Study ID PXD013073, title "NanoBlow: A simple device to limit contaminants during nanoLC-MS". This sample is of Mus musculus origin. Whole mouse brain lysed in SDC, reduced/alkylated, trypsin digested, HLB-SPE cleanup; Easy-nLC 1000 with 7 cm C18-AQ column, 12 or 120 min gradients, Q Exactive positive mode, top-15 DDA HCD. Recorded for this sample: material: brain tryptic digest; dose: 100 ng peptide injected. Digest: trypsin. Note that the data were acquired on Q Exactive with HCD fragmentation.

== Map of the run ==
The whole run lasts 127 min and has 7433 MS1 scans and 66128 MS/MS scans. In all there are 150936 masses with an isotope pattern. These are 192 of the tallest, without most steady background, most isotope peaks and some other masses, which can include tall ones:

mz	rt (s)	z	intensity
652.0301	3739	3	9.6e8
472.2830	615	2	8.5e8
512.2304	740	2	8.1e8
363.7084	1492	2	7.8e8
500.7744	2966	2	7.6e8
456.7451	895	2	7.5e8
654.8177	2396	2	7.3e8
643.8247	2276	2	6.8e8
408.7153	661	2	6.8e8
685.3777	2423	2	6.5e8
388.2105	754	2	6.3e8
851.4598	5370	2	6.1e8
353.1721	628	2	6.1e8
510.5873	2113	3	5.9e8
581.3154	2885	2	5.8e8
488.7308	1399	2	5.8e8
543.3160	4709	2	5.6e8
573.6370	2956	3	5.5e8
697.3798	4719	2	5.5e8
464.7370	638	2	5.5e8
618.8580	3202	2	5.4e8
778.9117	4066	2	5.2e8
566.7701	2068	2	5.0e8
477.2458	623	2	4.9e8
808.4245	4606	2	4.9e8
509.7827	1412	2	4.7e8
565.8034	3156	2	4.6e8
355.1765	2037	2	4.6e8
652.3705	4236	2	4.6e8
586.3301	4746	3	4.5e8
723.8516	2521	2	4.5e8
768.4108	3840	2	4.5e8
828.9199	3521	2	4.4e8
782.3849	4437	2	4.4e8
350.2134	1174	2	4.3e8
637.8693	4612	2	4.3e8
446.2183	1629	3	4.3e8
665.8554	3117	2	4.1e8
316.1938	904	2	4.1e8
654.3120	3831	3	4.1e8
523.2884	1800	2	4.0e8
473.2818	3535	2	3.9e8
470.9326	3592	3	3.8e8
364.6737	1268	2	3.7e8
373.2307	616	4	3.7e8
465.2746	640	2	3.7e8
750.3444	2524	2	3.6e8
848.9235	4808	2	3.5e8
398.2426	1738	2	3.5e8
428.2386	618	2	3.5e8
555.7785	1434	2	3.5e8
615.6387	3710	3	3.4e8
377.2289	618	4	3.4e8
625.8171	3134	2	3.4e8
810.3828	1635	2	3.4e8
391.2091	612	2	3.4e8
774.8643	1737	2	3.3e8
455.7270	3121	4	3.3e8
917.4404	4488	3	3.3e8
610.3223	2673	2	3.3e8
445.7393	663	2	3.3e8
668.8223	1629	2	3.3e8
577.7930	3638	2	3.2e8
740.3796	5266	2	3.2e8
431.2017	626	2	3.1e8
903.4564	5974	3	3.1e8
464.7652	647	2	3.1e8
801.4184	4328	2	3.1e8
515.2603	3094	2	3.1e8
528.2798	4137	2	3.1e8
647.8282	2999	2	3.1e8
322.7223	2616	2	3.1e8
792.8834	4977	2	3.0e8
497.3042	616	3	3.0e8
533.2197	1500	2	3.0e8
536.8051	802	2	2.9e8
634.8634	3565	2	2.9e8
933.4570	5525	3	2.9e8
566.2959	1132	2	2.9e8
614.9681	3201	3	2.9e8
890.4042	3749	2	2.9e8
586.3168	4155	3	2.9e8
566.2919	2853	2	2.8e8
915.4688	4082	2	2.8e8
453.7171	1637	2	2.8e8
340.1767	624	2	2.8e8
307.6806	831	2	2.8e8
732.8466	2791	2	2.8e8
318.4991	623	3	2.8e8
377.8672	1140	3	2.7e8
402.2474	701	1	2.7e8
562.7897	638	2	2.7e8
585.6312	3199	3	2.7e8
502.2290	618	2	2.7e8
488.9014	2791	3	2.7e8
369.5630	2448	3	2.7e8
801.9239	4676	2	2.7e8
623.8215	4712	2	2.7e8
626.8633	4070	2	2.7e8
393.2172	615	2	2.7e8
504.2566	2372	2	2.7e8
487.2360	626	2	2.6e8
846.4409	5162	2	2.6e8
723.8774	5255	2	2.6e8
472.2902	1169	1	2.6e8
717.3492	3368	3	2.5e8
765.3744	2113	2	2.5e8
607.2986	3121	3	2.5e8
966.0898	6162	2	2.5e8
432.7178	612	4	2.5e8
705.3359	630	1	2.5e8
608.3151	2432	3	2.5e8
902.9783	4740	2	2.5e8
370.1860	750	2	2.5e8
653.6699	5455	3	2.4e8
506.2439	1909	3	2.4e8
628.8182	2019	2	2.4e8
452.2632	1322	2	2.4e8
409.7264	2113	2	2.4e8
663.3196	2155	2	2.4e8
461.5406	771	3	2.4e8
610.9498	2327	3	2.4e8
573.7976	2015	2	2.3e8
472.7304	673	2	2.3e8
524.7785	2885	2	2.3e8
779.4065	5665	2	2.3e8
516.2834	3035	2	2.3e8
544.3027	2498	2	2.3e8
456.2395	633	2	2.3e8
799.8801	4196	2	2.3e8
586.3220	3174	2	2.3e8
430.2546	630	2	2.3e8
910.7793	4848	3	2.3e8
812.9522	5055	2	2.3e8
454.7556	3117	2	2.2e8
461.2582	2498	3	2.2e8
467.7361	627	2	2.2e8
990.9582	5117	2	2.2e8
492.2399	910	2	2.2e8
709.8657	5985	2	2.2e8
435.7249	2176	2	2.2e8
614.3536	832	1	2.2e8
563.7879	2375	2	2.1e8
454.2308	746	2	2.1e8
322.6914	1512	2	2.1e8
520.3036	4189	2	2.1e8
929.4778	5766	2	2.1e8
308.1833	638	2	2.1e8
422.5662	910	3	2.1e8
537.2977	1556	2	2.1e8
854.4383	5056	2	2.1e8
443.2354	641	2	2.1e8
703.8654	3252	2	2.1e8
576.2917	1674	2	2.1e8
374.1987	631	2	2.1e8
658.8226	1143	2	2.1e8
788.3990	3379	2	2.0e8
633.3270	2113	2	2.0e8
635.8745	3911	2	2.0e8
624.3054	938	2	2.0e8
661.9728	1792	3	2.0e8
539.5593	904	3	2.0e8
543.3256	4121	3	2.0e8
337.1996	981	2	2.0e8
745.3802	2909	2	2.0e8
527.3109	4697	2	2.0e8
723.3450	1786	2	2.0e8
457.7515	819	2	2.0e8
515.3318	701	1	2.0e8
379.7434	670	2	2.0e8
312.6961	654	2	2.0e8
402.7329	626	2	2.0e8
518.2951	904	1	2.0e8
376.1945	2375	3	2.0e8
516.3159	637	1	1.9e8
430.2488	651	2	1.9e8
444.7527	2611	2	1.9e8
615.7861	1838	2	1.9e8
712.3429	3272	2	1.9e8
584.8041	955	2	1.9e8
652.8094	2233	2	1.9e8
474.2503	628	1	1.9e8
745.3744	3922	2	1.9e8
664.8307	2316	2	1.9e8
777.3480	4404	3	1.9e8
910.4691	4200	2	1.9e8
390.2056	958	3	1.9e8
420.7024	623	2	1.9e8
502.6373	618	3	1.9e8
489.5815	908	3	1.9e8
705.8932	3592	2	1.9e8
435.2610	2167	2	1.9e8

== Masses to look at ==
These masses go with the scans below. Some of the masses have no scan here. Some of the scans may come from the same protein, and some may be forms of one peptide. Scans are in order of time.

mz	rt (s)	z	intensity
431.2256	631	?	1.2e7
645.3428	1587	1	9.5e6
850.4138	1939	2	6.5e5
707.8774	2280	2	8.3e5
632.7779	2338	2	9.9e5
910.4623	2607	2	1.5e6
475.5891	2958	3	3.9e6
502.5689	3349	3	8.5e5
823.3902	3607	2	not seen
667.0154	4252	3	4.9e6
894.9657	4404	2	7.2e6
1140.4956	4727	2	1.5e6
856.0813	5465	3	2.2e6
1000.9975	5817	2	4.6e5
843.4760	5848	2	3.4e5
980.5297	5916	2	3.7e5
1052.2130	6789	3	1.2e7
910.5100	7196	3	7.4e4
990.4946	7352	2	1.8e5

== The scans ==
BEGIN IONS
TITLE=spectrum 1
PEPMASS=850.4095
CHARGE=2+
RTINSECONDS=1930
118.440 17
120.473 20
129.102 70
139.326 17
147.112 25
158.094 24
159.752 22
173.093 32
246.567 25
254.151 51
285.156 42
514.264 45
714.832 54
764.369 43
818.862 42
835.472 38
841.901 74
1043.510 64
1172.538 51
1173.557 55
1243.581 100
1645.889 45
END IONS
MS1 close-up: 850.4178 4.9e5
Peak labels:
- 129.102: y1-H2O
- 147.112: y1
- 173.093: b2
- 254.151: b3-H2O
- 285.156: internal VGQ
- 514.264: y4
- 714.832: y13++
- 764.369: y14++
- 841.901: precursor-NH3++
- 1043.510: y9
- 1172.538: y10
- 1243.581: y11
Proposed peptide: ATVGQAEEATIDHTEK
Probability correct: 0.90
From: A-kinase anchor protein 5 (Akap5, D3YVF0)

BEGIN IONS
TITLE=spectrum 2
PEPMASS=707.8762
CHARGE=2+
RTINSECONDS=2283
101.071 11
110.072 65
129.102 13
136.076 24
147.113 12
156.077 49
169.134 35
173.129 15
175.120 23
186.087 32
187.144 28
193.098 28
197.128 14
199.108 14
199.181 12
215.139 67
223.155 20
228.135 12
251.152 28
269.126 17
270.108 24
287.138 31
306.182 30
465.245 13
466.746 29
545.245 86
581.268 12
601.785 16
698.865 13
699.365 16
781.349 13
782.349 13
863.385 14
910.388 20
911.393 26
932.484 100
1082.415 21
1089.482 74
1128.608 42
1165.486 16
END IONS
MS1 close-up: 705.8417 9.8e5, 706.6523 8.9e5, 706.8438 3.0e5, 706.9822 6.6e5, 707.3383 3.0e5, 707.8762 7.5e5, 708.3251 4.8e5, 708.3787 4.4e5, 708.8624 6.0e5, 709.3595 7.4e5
Peak labels:
- 101.071: a1
- 129.102: y1-H2O
- 136.076: immonium Y
- 147.113: y1
- 186.087: b2
- 269.126: b3-H2O
- 270.108: b3-NH3
- 287.138: b3
- 465.245: b5-H2O
- 466.746: y10++
- 698.865: precursor-H2O++
- 699.365: precursor-NH3++
- 932.484: y10
- 1128.608: y12
Proposed peptide: QGTPVPASGPAAAYK
Probability correct: 0.90
From: Voltage-dependent R-type calcium channel subunit alpha-1E (Cacna1e, Q61290)

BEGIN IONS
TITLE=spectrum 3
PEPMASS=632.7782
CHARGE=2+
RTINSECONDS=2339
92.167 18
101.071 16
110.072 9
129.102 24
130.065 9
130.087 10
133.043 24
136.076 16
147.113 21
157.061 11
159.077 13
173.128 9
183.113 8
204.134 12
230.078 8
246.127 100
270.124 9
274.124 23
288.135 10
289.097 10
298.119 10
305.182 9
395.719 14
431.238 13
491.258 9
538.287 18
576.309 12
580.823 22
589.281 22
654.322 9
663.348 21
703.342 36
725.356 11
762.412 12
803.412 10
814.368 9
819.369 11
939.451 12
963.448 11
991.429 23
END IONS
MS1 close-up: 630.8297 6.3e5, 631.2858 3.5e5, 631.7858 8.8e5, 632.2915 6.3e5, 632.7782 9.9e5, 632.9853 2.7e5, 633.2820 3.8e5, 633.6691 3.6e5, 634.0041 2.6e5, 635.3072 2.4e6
Peak labels:
- 101.071: immonium Q
- 129.102: y1-H2O
- 130.087: y1-NH3
- 133.043: a1
- 147.113: y1
- 159.077: internal TG
- 204.134: y2
- 246.127: a2
- 270.124: internal WT-H2O
- 274.124: b2
- 288.135: internal WT
- 289.097: internal C(cam)Q
- 305.182: y3
- 491.258: y4
- 703.342: y6
- 814.368: y7-NH3
- 991.429: y8
Proposed peptide: C(cam)IC(cam)QPDWTGK
Probability correct: 0.99
From: Disintegrin and metalloproteinase domain-containing protein 11 (Adam11, Q9R1V4)

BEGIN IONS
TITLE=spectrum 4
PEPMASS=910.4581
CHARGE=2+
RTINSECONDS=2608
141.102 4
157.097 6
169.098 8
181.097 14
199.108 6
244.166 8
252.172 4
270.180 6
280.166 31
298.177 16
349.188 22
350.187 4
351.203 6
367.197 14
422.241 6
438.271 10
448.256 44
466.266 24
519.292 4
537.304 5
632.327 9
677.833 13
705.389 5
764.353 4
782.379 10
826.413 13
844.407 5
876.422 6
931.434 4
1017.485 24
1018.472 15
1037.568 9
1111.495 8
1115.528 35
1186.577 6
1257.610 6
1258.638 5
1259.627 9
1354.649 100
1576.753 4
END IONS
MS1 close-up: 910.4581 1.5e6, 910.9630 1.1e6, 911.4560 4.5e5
Peak labels:
- 141.102: a2
- 169.098: b2
- 181.097: internal PT-H2O
- 199.108: internal PT
- 244.166: y2
- 280.166: internal PTV-H2O
- 298.177: internal PTV
- 349.188: b4-H2O
- 367.197: b4
- 438.271: a5
- 448.256: b5-H2O
- 466.266: b5
- 537.304: internal PTVPAA
- 632.327: y6
- 677.833: y14++
- 705.389: b8
- 826.413: y17++
- 844.407: y8
- 931.434: y9
- 1018.472: y10
- 1115.528: y11
- 1186.577: y12
- 1257.610: y13
- 1259.627: b14
- 1354.649: y14
- 1576.753: b17
Proposed peptide: PAPTVPAAPSSPDATSEPK
Probability correct: 0.99
From: Cell cycle exit and neuronal differentiation protein 1 (Cend1, Q9JKC6)

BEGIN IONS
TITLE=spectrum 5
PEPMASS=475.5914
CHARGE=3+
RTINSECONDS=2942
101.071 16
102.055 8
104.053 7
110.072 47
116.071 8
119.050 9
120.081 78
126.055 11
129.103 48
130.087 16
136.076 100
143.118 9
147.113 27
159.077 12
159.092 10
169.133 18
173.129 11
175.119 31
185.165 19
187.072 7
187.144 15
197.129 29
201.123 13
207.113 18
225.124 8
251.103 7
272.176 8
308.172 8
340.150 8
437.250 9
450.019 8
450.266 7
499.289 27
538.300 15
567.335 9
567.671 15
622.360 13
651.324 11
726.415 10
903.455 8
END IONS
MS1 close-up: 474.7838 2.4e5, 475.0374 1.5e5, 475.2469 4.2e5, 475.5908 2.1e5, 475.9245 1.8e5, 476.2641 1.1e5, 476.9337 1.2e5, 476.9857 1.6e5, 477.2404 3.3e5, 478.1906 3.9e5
Peak labels:
- 101.071: immonium Q
- 110.072: immonium H
- 129.103: y1-H2O
- 130.087: y1-NH3
- 136.076: immonium Y
- 147.113: y1
- 251.103: a2
- 308.172: internal GLH
- 499.289: y5
- 726.415: y7
Proposed peptide: YDGLHIVQPPTGK
Probability correct: 0.90
From: UBX domain-containing protein 2B (Ubxn2b, Q0KL01)

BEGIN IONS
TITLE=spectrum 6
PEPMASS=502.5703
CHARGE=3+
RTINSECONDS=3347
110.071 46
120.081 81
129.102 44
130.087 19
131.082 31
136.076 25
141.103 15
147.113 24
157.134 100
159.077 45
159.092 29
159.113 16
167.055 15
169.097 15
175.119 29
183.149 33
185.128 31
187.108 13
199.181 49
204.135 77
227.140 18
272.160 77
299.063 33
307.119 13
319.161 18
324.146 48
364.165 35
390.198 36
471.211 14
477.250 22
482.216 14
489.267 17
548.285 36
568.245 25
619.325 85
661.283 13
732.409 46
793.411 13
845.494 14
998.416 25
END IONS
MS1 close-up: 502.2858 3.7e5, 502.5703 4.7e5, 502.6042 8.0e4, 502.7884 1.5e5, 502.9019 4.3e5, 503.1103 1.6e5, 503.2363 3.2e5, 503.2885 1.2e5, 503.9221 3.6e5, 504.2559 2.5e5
Peak labels:
- 110.071: immonium H
- 120.081: immonium F
- 129.102: y1-H2O
- 130.087: y1-NH3
- 147.113: y1
- 157.134: a2
- 159.092: immonium W
- 185.128: b2
- 187.108: y2-NH3
- 204.135: y2
- 319.161: y3
- 324.146: internal WH
- 390.198: y4
- 471.211: internal WHF
- 489.267: y5
- 568.245: y10++
- 661.283: y11++
- 998.416: y9
Proposed peptide: ALWHFSC(cam)DVADGK
Probability correct: 0.99
From: Glycogen debranching enzyme (Agl, F8VPN4)

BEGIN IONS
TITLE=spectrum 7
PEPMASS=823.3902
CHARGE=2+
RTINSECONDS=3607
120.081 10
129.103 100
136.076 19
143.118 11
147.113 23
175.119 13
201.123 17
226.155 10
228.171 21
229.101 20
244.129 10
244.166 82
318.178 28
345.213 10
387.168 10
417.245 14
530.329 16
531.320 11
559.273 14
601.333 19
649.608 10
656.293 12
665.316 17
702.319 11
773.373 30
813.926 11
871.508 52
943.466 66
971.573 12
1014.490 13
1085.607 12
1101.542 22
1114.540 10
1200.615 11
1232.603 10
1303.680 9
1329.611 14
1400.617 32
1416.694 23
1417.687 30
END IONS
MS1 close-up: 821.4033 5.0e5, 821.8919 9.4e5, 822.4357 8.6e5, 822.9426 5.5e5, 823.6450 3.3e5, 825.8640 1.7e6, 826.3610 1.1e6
Peak labels:
- 175.119: y1
- 201.123: a2
- 387.168: internal PMSA
- 417.245: y3
- 601.333: y5
- 665.316: y12++
- 702.319: b7
- 943.466: y8
- 1014.490: y9
- 1101.542: y10
- 1329.611: y12
Proposed peptide: EVSPMSAPNMPSIER via the M+1 peak
Probability correct: 0.99
From: Voltage-dependent R-type calcium channel subunit alpha-1E (Cacna1e, Q61290)

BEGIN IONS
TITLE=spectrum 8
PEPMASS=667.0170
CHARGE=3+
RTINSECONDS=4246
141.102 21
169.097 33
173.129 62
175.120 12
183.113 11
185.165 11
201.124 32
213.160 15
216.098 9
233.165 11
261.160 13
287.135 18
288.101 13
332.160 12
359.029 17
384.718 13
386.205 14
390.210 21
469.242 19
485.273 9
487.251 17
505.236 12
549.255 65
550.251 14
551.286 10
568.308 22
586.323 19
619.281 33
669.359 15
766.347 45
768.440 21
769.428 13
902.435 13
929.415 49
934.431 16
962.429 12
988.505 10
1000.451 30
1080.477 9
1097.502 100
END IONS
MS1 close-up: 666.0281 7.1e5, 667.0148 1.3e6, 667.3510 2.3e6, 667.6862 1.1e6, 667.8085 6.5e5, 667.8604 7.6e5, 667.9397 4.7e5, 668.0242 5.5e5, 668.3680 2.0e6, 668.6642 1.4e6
Peak labels: nothing assigned
Proposed peptide: IGNWVFTGIFIAEMC(cam)LK
Probability correct: 0.15
Could also be: LFLAGYELTPTM(ox)RDIN(deam)K (0.15); anything else (0.70)

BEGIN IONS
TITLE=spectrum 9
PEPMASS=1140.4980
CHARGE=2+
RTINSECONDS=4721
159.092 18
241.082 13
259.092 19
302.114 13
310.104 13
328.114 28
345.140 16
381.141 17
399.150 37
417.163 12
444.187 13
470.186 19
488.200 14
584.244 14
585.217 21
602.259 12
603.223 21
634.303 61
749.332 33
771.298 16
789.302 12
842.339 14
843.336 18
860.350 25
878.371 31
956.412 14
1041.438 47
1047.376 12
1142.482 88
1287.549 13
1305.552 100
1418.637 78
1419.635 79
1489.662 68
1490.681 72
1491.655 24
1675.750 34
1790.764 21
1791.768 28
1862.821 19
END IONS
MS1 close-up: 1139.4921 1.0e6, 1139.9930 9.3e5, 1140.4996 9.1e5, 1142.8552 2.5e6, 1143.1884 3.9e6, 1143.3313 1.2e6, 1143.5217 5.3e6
Peak labels: nothing assigned
Proposed peptide: not identified

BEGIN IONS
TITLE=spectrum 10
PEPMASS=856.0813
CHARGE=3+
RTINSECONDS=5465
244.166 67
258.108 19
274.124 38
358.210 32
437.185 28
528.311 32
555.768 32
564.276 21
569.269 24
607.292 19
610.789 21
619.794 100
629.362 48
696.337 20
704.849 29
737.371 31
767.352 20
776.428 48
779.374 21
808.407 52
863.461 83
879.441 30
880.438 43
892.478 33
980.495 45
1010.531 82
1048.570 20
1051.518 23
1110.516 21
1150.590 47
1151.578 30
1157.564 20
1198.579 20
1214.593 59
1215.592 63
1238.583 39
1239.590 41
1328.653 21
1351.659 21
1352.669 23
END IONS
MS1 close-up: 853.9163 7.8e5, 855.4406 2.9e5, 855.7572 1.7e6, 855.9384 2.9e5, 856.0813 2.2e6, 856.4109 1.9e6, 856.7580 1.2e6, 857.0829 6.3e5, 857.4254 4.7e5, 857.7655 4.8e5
Peak labels:
- 244.166: y2
- 258.108: internal EQ
- 358.210: y3
- 528.311: y5
- 555.768: b10++
- 610.789: b11-H2O++
- 619.794: b11++
- 629.362: y6
- 696.337: b13-NH3++
- 704.849: b13++
- 767.352: b7
- 776.428: y7
- 863.461: y8
- 880.438: b8
- 1010.531: y9
- 1110.516: b10
- 1150.590: y11-CH4SO
- 1157.564: y10
- 1214.593: y11
- 1215.592: y11 isotope
- 1238.583: b11
- 1239.590: b11 isotope
- 1351.659: b12
- 1352.669: b12 isotope
Proposed peptide: TPGTWSHITEQIGM(ox)FSFTGLNPK via the M+1 peak
Probability correct: 0.85
Could also be: anything else (0.15)
From: Aspartate aminotransferase, cytoplasmic (Got1, P05201)

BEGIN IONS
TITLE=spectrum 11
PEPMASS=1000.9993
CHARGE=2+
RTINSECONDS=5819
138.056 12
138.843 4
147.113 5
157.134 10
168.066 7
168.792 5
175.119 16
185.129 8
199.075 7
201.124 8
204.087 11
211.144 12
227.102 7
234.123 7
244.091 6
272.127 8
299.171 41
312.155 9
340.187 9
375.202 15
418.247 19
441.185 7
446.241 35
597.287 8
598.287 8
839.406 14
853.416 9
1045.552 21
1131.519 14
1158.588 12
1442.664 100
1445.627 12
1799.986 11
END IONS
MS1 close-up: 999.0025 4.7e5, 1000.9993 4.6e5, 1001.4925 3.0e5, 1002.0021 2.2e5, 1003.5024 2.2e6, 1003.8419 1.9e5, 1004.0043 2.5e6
Peak labels:
- 157.134: a2
- 175.119: y1
- 185.129: b2
- 211.144: internal LP
- 299.171: b3
- 312.155: internal PVD
- 375.202: internal INF
- 418.247: a4
- 446.241: b4
- 597.287: y4
- 839.406: y6
- 1131.519: y8
- 1442.664: y11
Proposed peptide: AINFLPVDYEIEYVC(cam)R
Probability correct: 0.99
From: Gamma-aminobutyric acid type B receptor subunit 1 (Gabbr1, Q9WV18)

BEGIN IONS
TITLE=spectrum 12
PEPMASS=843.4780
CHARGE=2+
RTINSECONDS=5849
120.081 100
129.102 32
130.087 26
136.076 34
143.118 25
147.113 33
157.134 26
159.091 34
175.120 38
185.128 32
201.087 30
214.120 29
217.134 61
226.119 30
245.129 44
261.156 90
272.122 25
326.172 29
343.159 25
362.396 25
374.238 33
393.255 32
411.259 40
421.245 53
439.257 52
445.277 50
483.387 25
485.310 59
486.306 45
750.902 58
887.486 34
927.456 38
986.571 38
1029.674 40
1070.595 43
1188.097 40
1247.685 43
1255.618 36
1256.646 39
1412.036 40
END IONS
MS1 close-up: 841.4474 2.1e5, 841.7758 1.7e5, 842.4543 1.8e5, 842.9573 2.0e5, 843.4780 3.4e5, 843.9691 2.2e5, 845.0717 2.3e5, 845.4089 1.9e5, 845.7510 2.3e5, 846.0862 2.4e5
Peak labels:
- 120.081: immonium F
- 129.102: y1-H2O
- 130.087: y1-NH3
- 147.113: y1
- 261.156: y3
- 326.172: b3
- 374.238: y4
- 411.259: a4
- 421.245: b4-H2O
- 439.257: b4
- 445.277: y5
- 986.571: y10
- 1247.685: y12
Proposed peptide: (pyro)-QLTIFNTQAQIAIGGK
Probability correct: 0.90
From: Neurexin-3 (Nrxn3, Q6P9K9)

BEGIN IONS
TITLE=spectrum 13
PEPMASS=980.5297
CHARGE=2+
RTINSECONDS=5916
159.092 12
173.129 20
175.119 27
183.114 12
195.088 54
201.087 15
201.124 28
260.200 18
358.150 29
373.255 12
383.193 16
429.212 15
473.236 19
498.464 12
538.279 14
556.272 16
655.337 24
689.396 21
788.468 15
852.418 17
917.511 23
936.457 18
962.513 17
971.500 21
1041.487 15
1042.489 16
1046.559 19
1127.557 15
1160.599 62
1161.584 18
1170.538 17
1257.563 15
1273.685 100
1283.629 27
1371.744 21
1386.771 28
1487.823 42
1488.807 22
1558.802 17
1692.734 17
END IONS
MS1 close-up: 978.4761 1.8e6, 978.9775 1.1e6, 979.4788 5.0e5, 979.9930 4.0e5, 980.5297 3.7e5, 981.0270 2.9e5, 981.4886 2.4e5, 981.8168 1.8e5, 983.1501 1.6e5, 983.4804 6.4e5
Peak labels:
- 173.129: a2
- 183.114: b2-H2O
- 201.124: b2
- 260.200: y2
- 473.236: b5
- 556.272: b6-H2O
- 689.396: y6
- 788.468: y7
- 917.511: y8
- 1046.559: y9
- 1160.599: y10
- 1273.685: y11
- 1386.771: y12
- 1487.823: y13
Proposed peptide: SLSNATIINEEVLNAMLK
Probability correct: 0.99
From: Signal recognition particle subunit SRP54 (Srp54, P14576)

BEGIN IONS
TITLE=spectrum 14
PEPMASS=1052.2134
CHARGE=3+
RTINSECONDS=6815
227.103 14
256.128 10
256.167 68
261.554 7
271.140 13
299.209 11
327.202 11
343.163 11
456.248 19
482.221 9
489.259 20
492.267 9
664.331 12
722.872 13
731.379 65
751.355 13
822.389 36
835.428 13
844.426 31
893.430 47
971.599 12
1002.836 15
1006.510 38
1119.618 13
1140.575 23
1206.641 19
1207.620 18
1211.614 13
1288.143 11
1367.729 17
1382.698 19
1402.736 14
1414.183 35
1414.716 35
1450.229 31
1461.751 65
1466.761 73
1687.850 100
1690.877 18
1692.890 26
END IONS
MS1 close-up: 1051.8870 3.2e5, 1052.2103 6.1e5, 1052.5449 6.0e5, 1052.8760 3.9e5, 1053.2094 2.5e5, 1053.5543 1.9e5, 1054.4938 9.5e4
Peak labels: nothing assigned
Proposed peptide: not identified

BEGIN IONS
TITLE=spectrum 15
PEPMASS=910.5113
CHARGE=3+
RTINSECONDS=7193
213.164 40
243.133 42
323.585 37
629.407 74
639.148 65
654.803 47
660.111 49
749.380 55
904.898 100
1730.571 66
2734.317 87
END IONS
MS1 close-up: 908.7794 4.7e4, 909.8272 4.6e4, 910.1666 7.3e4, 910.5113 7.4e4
Peak labels: nothing assigned
Proposed peptide: unidentified

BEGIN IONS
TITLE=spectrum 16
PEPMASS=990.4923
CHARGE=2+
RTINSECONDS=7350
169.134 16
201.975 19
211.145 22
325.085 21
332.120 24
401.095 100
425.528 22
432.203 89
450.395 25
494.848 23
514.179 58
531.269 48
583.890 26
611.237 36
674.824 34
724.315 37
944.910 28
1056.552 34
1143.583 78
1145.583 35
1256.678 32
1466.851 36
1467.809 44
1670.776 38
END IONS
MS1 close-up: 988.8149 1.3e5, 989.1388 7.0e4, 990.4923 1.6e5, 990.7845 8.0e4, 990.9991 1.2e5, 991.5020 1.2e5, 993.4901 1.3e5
Peak labels:
- 211.145: internal LP
- 401.095: b3
- 432.203: y3
- 514.179: b4
- 531.269: y4
- 611.237: b5
- 724.315: b6
- 1056.552: y9
- 1143.583: y10
- 1256.678: y11
Proposed peptide: C(pyrocam)PC(cam)LPLLSPSLLDVPC(cam)R
Probability correct: 0.75
Could also be: anything else (0.25)
From: Glycogen debranching enzyme (Agl, F8VPN4), if the peptide is right

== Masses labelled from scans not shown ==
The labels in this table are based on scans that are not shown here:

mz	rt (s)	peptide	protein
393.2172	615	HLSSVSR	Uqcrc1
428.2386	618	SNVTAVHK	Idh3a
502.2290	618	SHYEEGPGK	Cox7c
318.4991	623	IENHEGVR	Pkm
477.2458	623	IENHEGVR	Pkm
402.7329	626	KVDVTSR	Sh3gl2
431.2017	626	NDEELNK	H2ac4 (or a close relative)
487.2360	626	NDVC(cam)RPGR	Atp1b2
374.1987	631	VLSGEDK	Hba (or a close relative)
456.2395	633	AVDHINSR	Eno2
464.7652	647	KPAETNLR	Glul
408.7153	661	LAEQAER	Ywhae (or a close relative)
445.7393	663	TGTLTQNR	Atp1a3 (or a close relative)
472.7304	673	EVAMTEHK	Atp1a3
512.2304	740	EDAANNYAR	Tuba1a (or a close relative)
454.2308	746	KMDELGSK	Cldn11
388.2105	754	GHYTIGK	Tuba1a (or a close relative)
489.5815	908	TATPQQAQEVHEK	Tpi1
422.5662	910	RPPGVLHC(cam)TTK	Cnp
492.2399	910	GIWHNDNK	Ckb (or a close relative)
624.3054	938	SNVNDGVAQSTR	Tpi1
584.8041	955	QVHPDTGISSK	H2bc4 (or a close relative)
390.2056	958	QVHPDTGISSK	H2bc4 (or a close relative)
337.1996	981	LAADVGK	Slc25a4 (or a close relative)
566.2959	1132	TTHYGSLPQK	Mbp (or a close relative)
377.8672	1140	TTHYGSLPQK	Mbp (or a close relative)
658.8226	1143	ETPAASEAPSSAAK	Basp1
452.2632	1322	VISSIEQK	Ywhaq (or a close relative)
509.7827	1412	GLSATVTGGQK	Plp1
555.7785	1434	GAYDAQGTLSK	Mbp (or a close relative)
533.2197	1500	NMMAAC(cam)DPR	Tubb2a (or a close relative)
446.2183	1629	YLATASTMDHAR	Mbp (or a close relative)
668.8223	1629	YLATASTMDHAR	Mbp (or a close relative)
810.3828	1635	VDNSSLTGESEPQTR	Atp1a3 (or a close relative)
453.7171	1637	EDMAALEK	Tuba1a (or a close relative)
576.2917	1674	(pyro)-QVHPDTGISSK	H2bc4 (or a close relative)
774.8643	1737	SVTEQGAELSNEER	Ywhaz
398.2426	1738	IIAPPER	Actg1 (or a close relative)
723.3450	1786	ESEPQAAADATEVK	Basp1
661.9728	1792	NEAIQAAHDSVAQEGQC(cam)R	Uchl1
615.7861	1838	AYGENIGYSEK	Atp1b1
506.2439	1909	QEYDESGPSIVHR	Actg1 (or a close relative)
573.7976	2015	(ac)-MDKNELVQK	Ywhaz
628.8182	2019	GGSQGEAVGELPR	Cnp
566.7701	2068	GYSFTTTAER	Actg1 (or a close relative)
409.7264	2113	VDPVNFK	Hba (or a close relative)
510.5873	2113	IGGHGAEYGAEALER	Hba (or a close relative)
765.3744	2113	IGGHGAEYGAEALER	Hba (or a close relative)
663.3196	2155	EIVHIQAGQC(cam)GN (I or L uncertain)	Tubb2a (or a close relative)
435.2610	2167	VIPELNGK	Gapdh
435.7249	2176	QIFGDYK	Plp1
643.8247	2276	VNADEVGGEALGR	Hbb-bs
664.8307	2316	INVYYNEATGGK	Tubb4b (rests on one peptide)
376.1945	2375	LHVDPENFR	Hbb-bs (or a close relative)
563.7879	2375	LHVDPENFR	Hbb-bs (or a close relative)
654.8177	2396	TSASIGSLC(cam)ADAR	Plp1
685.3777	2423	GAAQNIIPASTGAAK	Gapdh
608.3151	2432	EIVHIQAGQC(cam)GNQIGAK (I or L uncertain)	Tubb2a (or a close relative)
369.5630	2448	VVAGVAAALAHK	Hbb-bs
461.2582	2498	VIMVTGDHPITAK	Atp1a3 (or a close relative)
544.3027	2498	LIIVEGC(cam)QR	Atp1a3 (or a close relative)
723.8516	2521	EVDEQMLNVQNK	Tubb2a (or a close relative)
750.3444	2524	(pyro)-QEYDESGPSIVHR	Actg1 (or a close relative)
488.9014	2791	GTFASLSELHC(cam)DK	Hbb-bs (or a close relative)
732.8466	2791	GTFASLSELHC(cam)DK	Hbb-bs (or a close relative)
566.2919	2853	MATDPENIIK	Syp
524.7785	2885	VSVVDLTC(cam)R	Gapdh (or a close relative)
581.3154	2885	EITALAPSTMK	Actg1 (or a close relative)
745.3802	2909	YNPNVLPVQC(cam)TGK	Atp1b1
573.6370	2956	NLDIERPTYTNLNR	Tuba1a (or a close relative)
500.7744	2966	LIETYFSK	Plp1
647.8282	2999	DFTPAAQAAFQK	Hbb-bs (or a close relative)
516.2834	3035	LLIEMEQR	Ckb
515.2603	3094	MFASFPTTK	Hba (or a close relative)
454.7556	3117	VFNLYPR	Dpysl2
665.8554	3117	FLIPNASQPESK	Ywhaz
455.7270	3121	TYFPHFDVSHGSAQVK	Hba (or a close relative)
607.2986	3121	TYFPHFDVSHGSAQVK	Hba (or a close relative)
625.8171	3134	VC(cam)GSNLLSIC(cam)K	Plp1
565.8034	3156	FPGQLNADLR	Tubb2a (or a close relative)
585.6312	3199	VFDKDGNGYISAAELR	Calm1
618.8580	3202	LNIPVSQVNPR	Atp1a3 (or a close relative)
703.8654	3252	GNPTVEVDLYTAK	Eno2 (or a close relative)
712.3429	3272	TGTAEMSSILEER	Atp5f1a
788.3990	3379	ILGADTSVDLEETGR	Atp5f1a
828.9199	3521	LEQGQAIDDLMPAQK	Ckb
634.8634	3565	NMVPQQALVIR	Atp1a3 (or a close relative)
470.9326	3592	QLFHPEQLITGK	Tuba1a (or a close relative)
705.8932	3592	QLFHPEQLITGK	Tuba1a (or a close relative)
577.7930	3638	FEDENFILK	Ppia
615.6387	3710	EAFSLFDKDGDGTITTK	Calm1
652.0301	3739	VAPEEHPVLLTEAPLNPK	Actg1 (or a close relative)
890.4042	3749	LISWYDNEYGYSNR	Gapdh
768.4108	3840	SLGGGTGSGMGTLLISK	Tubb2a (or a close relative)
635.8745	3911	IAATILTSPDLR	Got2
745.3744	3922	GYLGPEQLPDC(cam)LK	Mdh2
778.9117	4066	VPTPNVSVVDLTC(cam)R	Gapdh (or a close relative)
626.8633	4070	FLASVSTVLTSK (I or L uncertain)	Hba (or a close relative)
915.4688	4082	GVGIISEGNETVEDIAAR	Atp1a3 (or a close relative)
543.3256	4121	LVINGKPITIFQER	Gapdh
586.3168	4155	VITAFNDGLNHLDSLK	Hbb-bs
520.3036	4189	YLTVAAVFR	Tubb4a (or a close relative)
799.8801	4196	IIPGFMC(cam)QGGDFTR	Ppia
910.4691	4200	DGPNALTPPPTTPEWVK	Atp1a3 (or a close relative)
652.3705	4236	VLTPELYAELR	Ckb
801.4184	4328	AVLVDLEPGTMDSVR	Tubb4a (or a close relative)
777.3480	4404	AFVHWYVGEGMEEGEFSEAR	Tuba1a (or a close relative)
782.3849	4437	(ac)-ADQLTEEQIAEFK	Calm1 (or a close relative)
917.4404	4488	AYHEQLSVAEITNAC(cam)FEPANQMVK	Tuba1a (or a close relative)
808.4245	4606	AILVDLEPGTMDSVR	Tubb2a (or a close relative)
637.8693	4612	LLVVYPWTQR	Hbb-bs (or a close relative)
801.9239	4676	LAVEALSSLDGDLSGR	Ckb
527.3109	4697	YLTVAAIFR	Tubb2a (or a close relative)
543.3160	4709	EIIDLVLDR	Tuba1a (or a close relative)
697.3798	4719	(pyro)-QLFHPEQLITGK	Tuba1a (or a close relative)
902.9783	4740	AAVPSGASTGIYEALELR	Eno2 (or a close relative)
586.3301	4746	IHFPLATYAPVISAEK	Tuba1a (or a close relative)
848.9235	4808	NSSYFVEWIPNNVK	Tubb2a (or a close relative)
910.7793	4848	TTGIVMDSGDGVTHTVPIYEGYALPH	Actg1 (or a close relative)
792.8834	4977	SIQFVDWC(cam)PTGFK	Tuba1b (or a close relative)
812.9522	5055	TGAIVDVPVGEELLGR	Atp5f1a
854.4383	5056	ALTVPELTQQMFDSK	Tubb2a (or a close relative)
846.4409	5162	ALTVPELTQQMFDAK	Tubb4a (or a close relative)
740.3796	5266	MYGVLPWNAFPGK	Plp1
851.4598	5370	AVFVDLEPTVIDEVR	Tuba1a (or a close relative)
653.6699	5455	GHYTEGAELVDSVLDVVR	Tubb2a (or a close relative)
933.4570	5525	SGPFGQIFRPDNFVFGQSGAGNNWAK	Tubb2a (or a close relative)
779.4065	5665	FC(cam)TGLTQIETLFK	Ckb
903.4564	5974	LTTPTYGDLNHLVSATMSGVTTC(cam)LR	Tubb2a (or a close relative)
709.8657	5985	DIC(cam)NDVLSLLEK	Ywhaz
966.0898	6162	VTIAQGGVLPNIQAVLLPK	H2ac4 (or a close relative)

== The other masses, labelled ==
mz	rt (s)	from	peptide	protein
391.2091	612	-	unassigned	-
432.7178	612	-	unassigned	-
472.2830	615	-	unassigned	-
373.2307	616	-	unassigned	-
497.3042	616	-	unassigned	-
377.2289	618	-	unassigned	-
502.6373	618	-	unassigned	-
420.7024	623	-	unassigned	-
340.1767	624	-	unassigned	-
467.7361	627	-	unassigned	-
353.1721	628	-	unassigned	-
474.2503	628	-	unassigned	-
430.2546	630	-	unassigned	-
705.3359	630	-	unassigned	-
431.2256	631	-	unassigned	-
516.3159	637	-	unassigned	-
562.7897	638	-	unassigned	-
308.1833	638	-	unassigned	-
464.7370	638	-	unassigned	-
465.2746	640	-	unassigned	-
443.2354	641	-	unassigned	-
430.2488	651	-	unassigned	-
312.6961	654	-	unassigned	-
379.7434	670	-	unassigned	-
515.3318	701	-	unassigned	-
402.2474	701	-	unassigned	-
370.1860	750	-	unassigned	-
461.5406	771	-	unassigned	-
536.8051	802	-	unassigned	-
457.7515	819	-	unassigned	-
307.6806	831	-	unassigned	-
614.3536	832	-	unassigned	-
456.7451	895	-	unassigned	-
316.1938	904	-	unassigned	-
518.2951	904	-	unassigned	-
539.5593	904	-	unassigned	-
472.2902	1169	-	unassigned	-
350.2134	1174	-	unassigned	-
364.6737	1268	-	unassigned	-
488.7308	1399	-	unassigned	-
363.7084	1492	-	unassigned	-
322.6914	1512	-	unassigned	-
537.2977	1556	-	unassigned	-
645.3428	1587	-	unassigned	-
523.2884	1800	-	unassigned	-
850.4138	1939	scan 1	ATVGQAEEATIDHTEK	Akap5
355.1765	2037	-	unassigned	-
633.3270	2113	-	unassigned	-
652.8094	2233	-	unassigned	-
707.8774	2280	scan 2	QGTPVPASGPAAAYK	Cacna1e
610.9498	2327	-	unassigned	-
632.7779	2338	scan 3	C(cam)IC(cam)QPDWTGK	Adam11
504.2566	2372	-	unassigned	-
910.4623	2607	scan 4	PAPTVPAAPSSPDATSEPK	Cend1
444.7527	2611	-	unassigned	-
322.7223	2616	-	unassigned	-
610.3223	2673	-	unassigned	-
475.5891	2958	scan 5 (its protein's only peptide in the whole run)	YDGLHIVQPPTGK	Ubxn2b (rests on one peptide)
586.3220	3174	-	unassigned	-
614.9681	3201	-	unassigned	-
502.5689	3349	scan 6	ALWHFSC(cam)DVADGK	Agl
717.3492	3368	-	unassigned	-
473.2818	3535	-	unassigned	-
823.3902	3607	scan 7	EVSPMSAPNMPSIER via the M+1 peak	Cacna1e
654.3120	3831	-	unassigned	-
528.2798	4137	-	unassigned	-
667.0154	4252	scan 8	IGNWVFTGIFIAEMC(cam)LK (only a guess)	-
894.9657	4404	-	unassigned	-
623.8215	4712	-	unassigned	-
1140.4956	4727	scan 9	unassigned	-
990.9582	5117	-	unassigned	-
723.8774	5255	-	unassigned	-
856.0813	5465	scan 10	TPGTWSHITEQIGM(ox)FSFTGLNPK via the M+1 peak	Got1
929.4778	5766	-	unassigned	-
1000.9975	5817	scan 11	AINFLPVDYEIEYVC(cam)R	Gabbr1
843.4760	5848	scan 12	(pyro)-QLTIFNTQAQIAIGGK	Nrxn3
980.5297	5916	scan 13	SLSNATIINEEVLNAMLK	Srp54
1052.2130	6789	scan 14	unassigned	-
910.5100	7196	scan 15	unassigned	-
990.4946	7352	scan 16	C(pyrocam)PC(cam)LPLLSPSLLDVPC(cam)R (uncertain)	Agl, if the peptide is right

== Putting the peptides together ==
- Scans 2 and 7: 2 peptides of Voltage-dependent R-type calcium channel subunit alpha-1E (Cacna1e, Q61290). These scans cover residues 27-41 and 735-749 of its 2272 residues.